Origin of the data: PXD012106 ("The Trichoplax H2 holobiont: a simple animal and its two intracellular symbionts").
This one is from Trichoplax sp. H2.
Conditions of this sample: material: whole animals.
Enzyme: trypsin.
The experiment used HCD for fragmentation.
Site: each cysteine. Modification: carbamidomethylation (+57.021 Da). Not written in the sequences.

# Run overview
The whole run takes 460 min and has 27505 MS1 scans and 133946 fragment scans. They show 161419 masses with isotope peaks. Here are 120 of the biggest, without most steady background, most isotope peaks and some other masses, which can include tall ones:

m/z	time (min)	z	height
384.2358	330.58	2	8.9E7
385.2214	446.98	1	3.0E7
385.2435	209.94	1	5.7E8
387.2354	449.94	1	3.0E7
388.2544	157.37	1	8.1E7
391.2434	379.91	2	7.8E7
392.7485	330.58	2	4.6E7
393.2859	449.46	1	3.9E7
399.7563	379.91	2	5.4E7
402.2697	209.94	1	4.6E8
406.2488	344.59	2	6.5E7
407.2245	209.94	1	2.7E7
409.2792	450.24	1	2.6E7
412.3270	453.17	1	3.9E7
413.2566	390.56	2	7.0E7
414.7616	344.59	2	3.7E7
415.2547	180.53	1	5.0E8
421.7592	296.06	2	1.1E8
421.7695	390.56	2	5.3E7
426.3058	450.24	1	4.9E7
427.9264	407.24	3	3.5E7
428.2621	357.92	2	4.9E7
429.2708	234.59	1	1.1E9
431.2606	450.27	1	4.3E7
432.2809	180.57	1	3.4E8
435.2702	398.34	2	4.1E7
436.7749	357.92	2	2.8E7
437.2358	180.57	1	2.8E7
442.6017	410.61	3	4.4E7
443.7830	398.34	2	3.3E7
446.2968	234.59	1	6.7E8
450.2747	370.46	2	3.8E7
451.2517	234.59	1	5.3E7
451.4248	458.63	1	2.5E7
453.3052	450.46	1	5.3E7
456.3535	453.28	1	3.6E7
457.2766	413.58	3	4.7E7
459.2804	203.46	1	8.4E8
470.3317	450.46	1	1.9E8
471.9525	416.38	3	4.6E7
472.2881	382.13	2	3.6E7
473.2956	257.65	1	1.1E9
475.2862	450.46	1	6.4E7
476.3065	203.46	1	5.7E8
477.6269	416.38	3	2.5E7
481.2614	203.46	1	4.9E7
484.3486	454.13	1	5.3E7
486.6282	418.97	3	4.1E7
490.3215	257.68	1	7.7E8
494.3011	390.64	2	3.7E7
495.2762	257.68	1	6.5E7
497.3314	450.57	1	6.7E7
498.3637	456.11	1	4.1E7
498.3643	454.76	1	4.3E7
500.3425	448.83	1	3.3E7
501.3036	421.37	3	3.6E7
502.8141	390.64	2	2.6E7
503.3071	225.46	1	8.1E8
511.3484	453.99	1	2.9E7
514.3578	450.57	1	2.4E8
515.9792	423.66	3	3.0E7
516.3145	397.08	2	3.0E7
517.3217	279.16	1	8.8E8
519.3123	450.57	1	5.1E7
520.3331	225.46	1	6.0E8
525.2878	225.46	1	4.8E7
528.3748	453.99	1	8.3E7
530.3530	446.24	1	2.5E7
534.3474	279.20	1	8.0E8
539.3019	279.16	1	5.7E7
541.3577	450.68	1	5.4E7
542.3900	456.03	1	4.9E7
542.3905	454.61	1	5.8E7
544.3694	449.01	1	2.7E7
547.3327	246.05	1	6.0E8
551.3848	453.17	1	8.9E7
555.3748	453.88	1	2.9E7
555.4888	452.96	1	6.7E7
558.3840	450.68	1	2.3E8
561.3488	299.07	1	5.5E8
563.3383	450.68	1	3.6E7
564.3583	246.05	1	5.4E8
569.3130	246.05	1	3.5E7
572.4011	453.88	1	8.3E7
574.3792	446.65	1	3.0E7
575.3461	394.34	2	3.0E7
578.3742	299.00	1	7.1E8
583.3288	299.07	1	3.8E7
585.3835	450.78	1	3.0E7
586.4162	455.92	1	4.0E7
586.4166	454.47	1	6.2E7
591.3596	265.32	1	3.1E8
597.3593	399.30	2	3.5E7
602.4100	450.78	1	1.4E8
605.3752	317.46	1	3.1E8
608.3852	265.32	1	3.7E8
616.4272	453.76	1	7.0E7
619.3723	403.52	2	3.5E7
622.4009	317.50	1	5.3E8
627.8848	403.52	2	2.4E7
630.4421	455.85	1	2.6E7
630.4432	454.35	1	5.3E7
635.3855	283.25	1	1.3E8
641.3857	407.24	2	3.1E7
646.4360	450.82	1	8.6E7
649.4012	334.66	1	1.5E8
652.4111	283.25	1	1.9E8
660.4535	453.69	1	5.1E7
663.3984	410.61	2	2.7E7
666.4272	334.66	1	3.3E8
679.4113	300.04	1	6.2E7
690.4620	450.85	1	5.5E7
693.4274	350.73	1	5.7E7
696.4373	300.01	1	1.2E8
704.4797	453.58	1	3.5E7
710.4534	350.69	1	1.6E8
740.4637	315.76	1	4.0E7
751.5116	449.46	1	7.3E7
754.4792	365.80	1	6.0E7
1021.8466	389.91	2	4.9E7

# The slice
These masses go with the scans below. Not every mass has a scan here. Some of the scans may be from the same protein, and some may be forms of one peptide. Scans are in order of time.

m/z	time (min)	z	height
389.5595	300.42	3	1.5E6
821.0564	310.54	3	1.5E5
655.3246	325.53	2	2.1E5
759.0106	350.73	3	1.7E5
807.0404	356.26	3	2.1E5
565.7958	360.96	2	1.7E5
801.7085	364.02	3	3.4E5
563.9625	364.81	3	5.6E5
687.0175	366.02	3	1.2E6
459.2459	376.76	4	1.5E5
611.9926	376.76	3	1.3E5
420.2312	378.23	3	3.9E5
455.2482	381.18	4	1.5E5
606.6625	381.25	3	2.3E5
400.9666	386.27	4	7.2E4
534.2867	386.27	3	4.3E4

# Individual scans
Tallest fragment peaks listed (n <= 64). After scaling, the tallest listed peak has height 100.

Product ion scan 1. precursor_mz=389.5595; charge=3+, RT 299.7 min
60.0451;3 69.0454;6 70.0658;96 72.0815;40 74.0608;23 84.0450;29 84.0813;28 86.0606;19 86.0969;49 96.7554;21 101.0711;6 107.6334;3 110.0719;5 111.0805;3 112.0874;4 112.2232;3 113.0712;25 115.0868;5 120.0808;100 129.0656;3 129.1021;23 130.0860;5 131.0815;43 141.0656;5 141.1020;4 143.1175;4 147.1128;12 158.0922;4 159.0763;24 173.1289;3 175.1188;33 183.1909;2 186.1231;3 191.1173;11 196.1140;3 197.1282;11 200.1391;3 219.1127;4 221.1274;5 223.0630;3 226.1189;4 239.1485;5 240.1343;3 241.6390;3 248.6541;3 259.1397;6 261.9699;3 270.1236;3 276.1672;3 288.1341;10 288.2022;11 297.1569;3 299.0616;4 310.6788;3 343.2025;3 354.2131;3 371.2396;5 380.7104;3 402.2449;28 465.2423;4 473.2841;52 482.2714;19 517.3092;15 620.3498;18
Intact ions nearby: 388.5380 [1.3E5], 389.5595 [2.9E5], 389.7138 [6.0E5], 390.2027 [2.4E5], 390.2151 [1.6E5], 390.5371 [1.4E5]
Annotation: 175.1188 y1 | 276.1672 y2 | 517.3092 y4 | 343.2025 y6++ | 354.2131 b3 | 482.2714 b4 | 241.6390 b4++ | 158.0922 y1-NH3 | 259.1397 y2-NH3 | 371.2396 y3-H2O | 186.1231 y3-H2O++ | 239.1485 b2-H2O | 240.1343 b2-NH3 | 120.0808 b2-H2O++ | 465.2423 b4-NH3 | 380.7104 b7-H2O++ | 226.1189 internal QP | 297.1569 internal QPA | 70.0658 Imm-P | 74.0608 Imm-T | 84.0450 Imm-Q-NH3 | 84.0813 Imm-K-NH3 | 86.0969 Imm-L/I | 101.0711 Imm-Q | 112.0874 Imm-R-NH3
Leading candidate: KQPQPAQITR (prob. 0.98)
From: Peptidase M16 N-terminal domain-containing protein (TRIADDRAFT_53663, B3RPU3, Trichoplax adhaerens)

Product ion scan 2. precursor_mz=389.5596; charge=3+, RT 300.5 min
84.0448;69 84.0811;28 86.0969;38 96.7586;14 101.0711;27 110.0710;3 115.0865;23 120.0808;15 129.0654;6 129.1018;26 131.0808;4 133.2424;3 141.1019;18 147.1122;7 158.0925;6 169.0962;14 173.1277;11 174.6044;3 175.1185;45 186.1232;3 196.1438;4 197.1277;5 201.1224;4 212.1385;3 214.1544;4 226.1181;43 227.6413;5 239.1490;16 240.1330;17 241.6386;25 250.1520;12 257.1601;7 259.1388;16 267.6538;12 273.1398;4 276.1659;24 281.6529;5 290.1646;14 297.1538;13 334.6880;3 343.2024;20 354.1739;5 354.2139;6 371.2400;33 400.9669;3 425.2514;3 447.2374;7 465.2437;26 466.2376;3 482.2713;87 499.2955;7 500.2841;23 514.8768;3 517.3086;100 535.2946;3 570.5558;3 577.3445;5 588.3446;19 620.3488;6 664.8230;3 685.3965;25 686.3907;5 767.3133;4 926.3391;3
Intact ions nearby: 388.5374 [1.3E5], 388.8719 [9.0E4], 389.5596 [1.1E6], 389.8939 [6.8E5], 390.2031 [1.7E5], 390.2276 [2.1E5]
The same precursor as scan 1. Shared peaks include that scan's b3, b4, b4++, y1, y2, y4 and y6++.
Annotation: 175.1185 y1 | 276.1659 y2 | 517.3086 y4 | 588.3446 y5 | 685.3965 y6 | 343.2024 y6++ | 257.1601 b2 | 354.2139 b3 | 482.2713 b4 | 241.6386 b4++ | 290.1646 b5++ | 158.0925 y1-NH3 | 259.1388 y2-NH3 | 371.2400 y3-H2O | 186.1232 y3-H2O++ | 499.2955 y4-H2O | 500.2841 y4-NH3 | 250.1520 y4-H2O++ | 334.6880 y6-NH3++ | 239.1490 b2-H2O | 240.1330 b2-NH3 | 120.0808 b2-H2O++ | 169.0962 b3-NH3++ | 465.2437 b4-NH3 | 281.6529 b5-NH3++ | 226.1181 internal QP | 297.1538 internal QPA | 354.1739 internal QPQ | 84.0448 Imm-Q-NH3 | 84.0811 Imm-K-NH3 | 86.0969 Imm-L/I | 101.0711 Imm-Q
Leading candidate: KQPQPAQITR (prob. 0.99)
From: Peptidase M16 N-terminal domain-containing protein (TRIADDRAFT_53663, B3RPU3, Trichoplax adhaerens)

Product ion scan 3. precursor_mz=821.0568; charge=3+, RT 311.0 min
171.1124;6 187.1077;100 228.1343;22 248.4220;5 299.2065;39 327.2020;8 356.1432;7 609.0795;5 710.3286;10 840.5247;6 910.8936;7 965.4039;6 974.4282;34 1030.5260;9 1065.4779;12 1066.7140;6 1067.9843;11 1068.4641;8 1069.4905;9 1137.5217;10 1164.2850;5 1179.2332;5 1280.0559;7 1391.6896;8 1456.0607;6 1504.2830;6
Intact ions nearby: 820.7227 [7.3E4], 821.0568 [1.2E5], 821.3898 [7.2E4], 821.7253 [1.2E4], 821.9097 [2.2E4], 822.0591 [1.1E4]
Annotation: 974.4282 y17++ | 1137.5217 y20++ | 187.1077 b2 | 965.4039 y17-H2O++ | 228.1343 internal LN | 327.2020 internal VLN
Leading candidate: SVLNVQTSFEKEEVDAYDGSDK as its M+1 isotope (prob. 0.60)
From: ubiquitinyl hydrolase 1 (TRIADDRAFT_59589, B3S5E7, Trichoplax adhaerens), if the peptide is right

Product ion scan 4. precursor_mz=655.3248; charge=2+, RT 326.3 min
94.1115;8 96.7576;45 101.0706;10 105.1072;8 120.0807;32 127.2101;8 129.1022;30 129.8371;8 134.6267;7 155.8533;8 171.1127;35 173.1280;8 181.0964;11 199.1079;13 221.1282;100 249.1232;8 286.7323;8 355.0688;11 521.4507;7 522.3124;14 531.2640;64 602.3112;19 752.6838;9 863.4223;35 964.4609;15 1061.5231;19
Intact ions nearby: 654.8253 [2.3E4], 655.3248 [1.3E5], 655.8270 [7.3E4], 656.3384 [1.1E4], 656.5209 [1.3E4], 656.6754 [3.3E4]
Annotation: 602.3112 y6 | 863.4223 y8 | 964.4609 y9 | 1061.5231 y10 | 531.2640 y10++ | 249.1232 b2 | 129.1022 y1-H2O | 221.1282 a2 | 171.1127 internal PT-CO | 181.0964 internal PT-H2O | 199.1079 internal PT | 120.0807 Imm-F
Leading candidate: TFPTFNPATGEK (prob. 0.90)
From: Aldehyde dehydrogenase domain-containing protein (TRIADDRAFT_37388, B3RSM9, Trichoplax adhaerens)

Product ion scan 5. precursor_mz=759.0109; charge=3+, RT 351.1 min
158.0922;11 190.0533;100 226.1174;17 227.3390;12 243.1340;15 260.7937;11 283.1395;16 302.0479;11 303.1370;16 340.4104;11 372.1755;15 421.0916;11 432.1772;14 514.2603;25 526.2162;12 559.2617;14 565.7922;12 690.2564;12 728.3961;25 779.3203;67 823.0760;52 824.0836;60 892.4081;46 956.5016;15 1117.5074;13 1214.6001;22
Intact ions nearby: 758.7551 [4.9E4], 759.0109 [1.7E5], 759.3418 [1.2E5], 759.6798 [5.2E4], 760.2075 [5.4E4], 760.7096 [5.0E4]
Annotation: 779.3203 y6 | 892.4081 y7 | 1117.5074 y9 | 559.2617 y9++ | 283.1395 internal QGP
Leading candidate: VGNPFDDIDQGPQIDEEQMK (prob. 0.60)
From: Aldehyde dehydrogenase domain-containing protein (TRIADDRAFT_37388, B3RSM9, Trichoplax adhaerens), if the peptide is right

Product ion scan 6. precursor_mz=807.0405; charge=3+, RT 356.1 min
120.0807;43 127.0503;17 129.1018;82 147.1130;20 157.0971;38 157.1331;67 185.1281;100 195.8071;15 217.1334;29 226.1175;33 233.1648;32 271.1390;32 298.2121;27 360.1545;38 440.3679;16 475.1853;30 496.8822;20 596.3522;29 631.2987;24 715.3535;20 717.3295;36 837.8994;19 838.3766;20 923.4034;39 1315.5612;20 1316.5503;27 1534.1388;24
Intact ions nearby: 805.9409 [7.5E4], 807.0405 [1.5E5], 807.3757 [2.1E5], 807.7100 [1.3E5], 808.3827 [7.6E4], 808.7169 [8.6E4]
Annotation: 147.1130 y1 | 923.4034 y7 | 631.2987 y10++ | 837.8994 y14++ | 157.0971 b2 | 271.1390 b3 | 129.1018 a2 | 360.1545 internal PFD | 120.0807 Imm-F
Leading candidate: VGNPFDDIDQGPQIDEEQM(ox)KK (prob. 0.90)
From: Aldehyde dehydrogenase domain-containing protein (TRIADDRAFT_37388, B3RSM9, Trichoplax adhaerens)

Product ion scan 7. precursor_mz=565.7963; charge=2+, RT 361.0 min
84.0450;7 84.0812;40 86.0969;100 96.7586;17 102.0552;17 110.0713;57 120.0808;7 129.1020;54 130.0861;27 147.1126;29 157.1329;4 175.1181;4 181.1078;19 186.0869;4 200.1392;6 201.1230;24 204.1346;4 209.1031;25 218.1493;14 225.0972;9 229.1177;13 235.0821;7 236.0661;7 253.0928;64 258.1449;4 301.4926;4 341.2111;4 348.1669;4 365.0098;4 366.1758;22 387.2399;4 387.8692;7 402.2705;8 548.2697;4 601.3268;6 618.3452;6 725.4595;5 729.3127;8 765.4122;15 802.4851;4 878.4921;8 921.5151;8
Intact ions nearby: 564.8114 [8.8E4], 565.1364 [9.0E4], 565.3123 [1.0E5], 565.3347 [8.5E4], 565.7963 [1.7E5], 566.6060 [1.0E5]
Annotation: 147.1126 y1 | 218.1493 y2 | 402.2705 y4 | 618.3452 y6 | 765.4122 y7 | 878.4921 y8 | 253.0928 b2 | 366.1758 b3 | 729.3127 b6 | 129.1020 y1-H2O | 130.0861 y1-NH3 | 200.1392 y2-H2O | 201.1230 y2-NH3 | 235.0821 b2-H2O | 348.1669 b3-H2O | 225.0972 a2 | 229.1177 internal DL | 84.0812 Imm-K-NH3 | 86.0969 Imm-L/I | 110.0713 Imm-H | 120.0808 Imm-F
Leading candidate: DHLFTDLAAK (prob. 0.99)
From: Peptidase M16 N-terminal domain-containing protein (TRIADDRAFT_53663, B3RPU3, Trichoplax adhaerens)

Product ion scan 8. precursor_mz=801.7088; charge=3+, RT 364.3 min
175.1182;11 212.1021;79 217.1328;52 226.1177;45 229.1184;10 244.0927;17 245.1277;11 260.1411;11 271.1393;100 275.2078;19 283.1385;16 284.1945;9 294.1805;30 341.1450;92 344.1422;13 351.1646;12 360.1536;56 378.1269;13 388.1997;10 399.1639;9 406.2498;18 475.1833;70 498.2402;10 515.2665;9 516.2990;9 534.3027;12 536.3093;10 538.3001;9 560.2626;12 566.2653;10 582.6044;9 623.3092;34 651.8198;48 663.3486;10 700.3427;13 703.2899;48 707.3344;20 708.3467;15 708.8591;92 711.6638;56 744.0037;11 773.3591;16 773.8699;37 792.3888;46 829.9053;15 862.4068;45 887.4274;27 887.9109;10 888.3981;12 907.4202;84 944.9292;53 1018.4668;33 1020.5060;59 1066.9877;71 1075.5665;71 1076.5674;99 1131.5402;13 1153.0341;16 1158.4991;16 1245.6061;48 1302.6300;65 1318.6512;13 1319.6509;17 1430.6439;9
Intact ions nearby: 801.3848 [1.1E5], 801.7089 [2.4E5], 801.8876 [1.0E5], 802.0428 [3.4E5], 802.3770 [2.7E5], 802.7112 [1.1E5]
Relative to scan 6, this peptide measures about 16.00 Da lighter. Recurring here: that scan's b3. Moved by the same mass, divided by the ion's charge: that scan's y7 to 907.4202, y10++ to 623.3092, y14++ to 829.9053.
Annotation: 275.2078 y2 | 406.2498 y3 | 534.3027 y4 | 663.3486 y5 | 792.3888 y6 | 907.4202 y7 | 1020.5060 y8 | 1245.6061 y10 | 623.3092 y10++ | 1302.6300 y11 | 651.8198 y11++ | 773.3591 y13++ | 829.9053 y14++ | 887.4274 y15++ | 944.9292 y16++ | 1018.4668 y17++ | 1066.9877 y18++ | 711.6638 y18+++ | 271.1393 b3 | 515.2665 b5 | 1158.4991 b11 | 516.2990 y4-H2O | 1131.5402 y9-NH3 | 566.2653 y9-NH3++ | 707.3344 y12-NH3++ | 351.1646 b4-NH3 | 498.2402 b5-NH3 | 212.1021 internal NP | 217.1328 internal PF-CO | 226.1177 internal PQ | 229.1184 internal DI | 244.0927 internal DQ | 245.1277 internal PF | 260.1411 internal MK | 283.1385 internal QGP | 344.1422 internal DDI | 360.1536 internal PFD | 378.1269 internal FDD | 388.1997 internal QMK | 475.1833 internal PFDD | 703.2899 internal PFDDID
Leading candidate: VGNPFDDIDQGPQIDEEQMKK (prob. 0.99)
From: Aldehyde dehydrogenase domain-containing protein (TRIADDRAFT_37388, B3RSM9, Trichoplax adhaerens)

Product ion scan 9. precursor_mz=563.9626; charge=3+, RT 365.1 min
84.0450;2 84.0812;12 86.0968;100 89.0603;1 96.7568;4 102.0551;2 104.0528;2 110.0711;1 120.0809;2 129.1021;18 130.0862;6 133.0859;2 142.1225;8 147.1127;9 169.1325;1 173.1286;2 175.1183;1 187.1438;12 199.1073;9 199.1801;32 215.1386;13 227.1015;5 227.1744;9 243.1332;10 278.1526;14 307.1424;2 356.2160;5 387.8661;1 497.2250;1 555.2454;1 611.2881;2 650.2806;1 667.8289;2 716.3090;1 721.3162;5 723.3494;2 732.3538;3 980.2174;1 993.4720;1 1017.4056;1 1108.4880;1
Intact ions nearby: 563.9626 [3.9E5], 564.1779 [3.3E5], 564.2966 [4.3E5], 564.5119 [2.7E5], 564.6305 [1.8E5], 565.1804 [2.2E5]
Annotation: 147.1127 y1 | 278.1526 y2 | 650.2806 y6 | 721.3162 y7 | 993.4720 y10 | 1108.4880 y11 | 611.2881 y12++ | 667.8289 y13++ | 732.3538 y14++ | 227.1744 b2 | 356.2160 b3 | 129.1021 y1-H2O | 130.0862 y1-NH3 | 723.3494 y14-H2O++ | 199.1801 a2 | 215.1386 internal LE-CO | 243.1332 internal LE | 84.0450 Imm-E-H2O | 84.0812 Imm-K-NH3 | 86.0968 Imm-L/I | 102.0551 Imm-E | 104.0528 Imm-M
Leading candidate: ILELIDSGKAEGADMK (prob. 0.99)
From: Aldehyde dehydrogenase domain-containing protein (TRIADDRAFT_37388, B3RSM9, Trichoplax adhaerens)

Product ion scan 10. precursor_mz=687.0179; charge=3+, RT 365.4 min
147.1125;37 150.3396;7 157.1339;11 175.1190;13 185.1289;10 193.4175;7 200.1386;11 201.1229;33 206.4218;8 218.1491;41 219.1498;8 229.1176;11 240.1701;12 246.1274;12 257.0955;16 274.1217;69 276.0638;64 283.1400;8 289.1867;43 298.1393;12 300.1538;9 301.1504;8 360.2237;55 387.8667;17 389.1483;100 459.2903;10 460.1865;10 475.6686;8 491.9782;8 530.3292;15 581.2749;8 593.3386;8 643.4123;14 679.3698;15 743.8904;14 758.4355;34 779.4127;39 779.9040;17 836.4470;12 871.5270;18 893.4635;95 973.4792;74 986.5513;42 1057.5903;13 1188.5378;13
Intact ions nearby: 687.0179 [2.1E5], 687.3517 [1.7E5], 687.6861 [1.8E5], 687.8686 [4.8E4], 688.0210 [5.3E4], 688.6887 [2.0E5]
Annotation: 147.1125 y1 | 218.1491 y2 | 289.1867 y3 | 360.2237 y4 | 459.2903 y5 | 530.3292 y6 | 643.4123 y7 | 758.4355 y8 | 871.5270 y9 | 986.5513 y10 | 1057.5903 y11 | 593.3386 y12++ | 679.3698 y14++ | 743.8904 y15++ | 779.4127 y16++ | 893.4635 y18++ | 973.4792 y19++ | 274.1217 b2 | 389.1483 b3 | 200.1386 y2-H2O | 201.1229 y2-NH3 | 246.1274 a2 | 157.1339 internal IA-CO | 185.1289 internal IA | 229.1176 internal DI | 276.0638 internal CD | 300.1538 internal DIA | 301.1504 internal GDK | 460.1865 internal CDIA | 219.1498 y2 M+1
Leading candidate: ICDIAEGDKADIDLAVAAAK (prob. 0.99)
From: Aldehyde dehydrogenase domain-containing protein (TRIADDRAFT_37388, B3RSM9, Trichoplax adhaerens)

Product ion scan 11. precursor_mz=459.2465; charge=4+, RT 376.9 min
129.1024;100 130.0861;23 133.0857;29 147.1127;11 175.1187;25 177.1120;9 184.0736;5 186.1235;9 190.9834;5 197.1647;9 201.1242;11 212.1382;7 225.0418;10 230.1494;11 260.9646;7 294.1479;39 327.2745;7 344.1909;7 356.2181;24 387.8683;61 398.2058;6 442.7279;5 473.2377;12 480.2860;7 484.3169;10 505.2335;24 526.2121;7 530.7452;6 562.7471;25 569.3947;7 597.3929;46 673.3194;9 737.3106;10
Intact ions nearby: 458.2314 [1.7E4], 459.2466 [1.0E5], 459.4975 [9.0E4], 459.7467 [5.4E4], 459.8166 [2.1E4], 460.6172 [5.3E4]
Annotation: 147.1127 y1 | 294.1479 y2 | 737.3106 y7 | 505.2335 y10++ | 562.7471 y11++ | 484.3169 b4 | 597.3929 b5 | 129.1024 y1-H2O | 130.0861 y1-NH3 | 230.1494 y2-CH4SO | 473.2377 y5-CH4SO | 530.7452 y11-CH4SO++ | 327.2745 a3 | 344.1909 internal SGKA | 356.2181 internal ILE
Leading candidate: KILELIDSGKAEGADM(ox)K (prob. 0.90)
From: Aldehyde dehydrogenase domain-containing protein (TRIADDRAFT_37388, B3RSM9, Trichoplax adhaerens)

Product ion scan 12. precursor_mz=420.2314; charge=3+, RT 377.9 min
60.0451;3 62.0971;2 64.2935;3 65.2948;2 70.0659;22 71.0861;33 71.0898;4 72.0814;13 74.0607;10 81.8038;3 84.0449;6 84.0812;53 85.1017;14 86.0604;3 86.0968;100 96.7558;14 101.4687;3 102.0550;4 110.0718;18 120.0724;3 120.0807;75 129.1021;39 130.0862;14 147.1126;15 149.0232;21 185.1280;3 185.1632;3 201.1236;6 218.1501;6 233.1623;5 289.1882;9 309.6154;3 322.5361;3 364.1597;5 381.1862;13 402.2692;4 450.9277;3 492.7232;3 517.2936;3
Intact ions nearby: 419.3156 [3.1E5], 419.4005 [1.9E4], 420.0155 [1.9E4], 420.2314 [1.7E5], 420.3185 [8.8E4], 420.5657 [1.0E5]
Against scan 7, the neutral mass is about 128.09 Da heavier. Recurring here: that scan's y1, y2 and y4. Shifted by that mass: scan 7's b2 to 381.1862 (b3 here).
Annotation: 147.1126 y1 | 74.0607 y1++ | 218.1501 y2 | 289.1882 y3 | 402.2692 y4 | 517.2936 y5 | 381.1862 b3 | 129.1021 y1-H2O | 130.0862 y1-NH3 | 201.1236 y2-NH3 | 364.1597 b3-NH3 | 185.1280 internal LA | 84.0812 Imm-K-NH3 | 86.0968 Imm-L/I | 110.0718 Imm-H | 120.0807 Imm-F
Leading candidate: KDHLFTDLAAK (prob. 0.99)
From: Peptidase M16 N-terminal domain-containing protein (TRIADDRAFT_53663, B3RPU3, Trichoplax adhaerens)

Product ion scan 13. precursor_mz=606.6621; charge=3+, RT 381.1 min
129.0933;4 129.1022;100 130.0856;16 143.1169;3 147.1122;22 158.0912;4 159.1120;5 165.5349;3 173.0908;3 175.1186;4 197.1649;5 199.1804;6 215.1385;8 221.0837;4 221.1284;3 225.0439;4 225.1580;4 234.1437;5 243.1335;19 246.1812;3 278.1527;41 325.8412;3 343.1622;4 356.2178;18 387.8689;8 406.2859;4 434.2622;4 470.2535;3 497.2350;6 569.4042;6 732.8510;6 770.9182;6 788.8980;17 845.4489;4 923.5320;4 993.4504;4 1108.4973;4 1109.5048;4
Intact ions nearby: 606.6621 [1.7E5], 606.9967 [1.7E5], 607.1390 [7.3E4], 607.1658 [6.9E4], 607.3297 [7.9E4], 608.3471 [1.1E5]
Compared with scan 11, the neutral mass is about 15.99 Da lighter. Recurring here: scan 11's y1. Shifted by that mass, divided by the ion's charge: scan 11's y2 to 278.1527, y10++ to 497.2350.
Annotation: 147.1122 y1 | 278.1527 y2 | 993.4504 y10 | 497.2350 y10++ | 1108.4973 y11 | 788.8980 y15++ | 845.4489 y16++ | 770.9182 b15++ | 129.1022 y1-H2O | 130.0856 y1-NH3 | 225.1580 b2-NH3 | 234.1437 b4-NH3++ | 356.2178 internal ILE | 1109.5048 y11 M+1
Leading candidate: KILELIDSGKAEGADMK (prob. 0.90)
From: Aldehyde dehydrogenase domain-containing protein (TRIADDRAFT_37388, B3RSM9, Trichoplax adhaerens)

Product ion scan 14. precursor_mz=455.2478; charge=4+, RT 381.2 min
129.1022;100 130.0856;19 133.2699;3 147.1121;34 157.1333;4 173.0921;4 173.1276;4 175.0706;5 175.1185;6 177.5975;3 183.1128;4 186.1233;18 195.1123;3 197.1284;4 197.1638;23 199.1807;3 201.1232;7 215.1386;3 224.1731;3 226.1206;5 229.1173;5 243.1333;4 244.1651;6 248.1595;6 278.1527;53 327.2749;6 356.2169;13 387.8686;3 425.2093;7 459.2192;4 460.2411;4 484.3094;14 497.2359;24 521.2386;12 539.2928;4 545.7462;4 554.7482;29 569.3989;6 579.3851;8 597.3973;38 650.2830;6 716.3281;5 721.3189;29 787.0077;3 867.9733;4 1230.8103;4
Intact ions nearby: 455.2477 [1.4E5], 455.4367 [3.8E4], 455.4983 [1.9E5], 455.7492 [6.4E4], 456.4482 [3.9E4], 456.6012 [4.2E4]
Same neutral mass as scan 13, in a different charge state and at about the same time. Recurring here: scan 13's y1, y2 and y10++.
Annotation: 147.1121 y1 | 278.1527 y2 | 521.2386 y5 | 650.2830 y6 | 721.3189 y7 | 425.2093 y8++ | 497.2359 y10++ | 554.7482 y11++ | 484.3094 b4 | 597.3973 b5 | 129.1022 y1-H2O | 130.0856 y1-NH3 | 545.7462 y11-H2O++ | 224.1731 b2-H2O | 579.3851 b5-H2O | 327.2749 a3 | 569.3989 a5 | 186.1233 internal GK | 201.1232 internal ID-CO | 215.1386 internal LE-CO | 229.1173 internal ID | 243.1333 internal LE | 356.2169 internal ILE
Leading candidate: KILELIDSGKAEGADMK (prob. 0.99)
From: Aldehyde dehydrogenase domain-containing protein (TRIADDRAFT_37388, B3RSM9, Trichoplax adhaerens)

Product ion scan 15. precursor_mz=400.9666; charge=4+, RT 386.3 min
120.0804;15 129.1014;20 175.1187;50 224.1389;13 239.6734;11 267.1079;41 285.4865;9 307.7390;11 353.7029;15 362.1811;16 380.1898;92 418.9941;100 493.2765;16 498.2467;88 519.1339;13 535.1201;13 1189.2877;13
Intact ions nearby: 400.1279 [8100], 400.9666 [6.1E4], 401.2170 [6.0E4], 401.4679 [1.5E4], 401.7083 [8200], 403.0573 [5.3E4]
Annotation: 175.1187 y1 | 353.7029 y5++ | 498.2467 y8++ | 267.1079 b2 | 380.1898 b3 | 493.2765 b4 | 362.1811 b3-H2O | 120.0804 Imm-F
Leading candidate: EHLIISSDFLRDR (prob. 0.98)
From: Peptidase M16 N-terminal domain-containing protein (TRIADDRAFT_53663, B3RPU3, Trichoplax adhaerens)

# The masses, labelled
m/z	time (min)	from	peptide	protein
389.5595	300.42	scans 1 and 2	KQPQPAQITR	Peptidase M16 N-terminal domain-containing protein (B3RPU3)
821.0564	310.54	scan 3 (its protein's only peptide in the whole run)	SVLNVQTSFEKEEVDAYDGSDK as its M+1 isotope (uncertain)	ubiquitinyl hydrolase 1 (B3S5E7), if the peptide is right (rests on one peptide)
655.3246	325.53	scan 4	TFPTFNPATGEK	Aldehyde dehydrogenase domain-containing protein (B3RSM9)
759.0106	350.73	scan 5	VGNPFDDIDQGPQIDEEQMK (uncertain)	Aldehyde dehydrogenase domain-containing protein (B3RSM9), if the peptide is right
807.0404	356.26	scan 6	VGNPFDDIDQGPQIDEEQM(ox)KK	Aldehyde dehydrogenase domain-containing protein (B3RSM9)
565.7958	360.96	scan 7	DHLFTDLAAK	Peptidase M16 N-terminal domain-containing protein (B3RPU3)
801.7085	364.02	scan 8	VGNPFDDIDQGPQIDEEQMKK	Aldehyde dehydrogenase domain-containing protein (B3RSM9)
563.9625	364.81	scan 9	ILELIDSGKAEGADMK	Aldehyde dehydrogenase domain-containing protein (B3RSM9)
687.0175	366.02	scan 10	ICDIAEGDKADIDLAVAAAK	Aldehyde dehydrogenase domain-containing protein (B3RSM9)
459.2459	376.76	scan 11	KILELIDSGKAEGADM(ox)K	Aldehyde dehydrogenase domain-containing protein (B3RSM9)
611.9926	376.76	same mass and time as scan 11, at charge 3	KILELIDSGKAEGADM(ox)K	Aldehyde dehydrogenase domain-containing protein (B3RSM9)
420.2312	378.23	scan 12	KDHLFTDLAAK	Peptidase M16 N-terminal domain-containing protein (B3RPU3)
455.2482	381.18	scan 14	KILELIDSGKAEGADMK	Aldehyde dehydrogenase domain-containing protein (B3RSM9)
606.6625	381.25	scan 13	KILELIDSGKAEGADMK	Aldehyde dehydrogenase domain-containing protein (B3RSM9)
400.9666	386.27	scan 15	EHLIISSDFLRDR	Peptidase M16 N-terminal domain-containing protein (B3RPU3)
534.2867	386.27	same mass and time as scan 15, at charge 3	EHLIISSDFLRDR	Peptidase M16 N-terminal domain-containing protein (B3RPU3)

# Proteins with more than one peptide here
- Scans 1, 2, 7, 12 and 15: 4 peptides of Peptidase M16 N-terminal domain-containing protein (TRIADDRAFT_53663, B3RPU3, Trichoplax adhaerens). These scans cover residues 102-111, 186-198 and 224-234 of its 555 residues.
- Scans 4, 6, 8, 9, 10, 11, 13 and 14: 5 peptides of Aldehyde dehydrogenase domain-containing protein (TRIADDRAFT_37388, B3RSM9, Trichoplax adhaerens). These scans cover residues 30-61 and 325-361 of its 494 residues. Scan 5 may belong here too.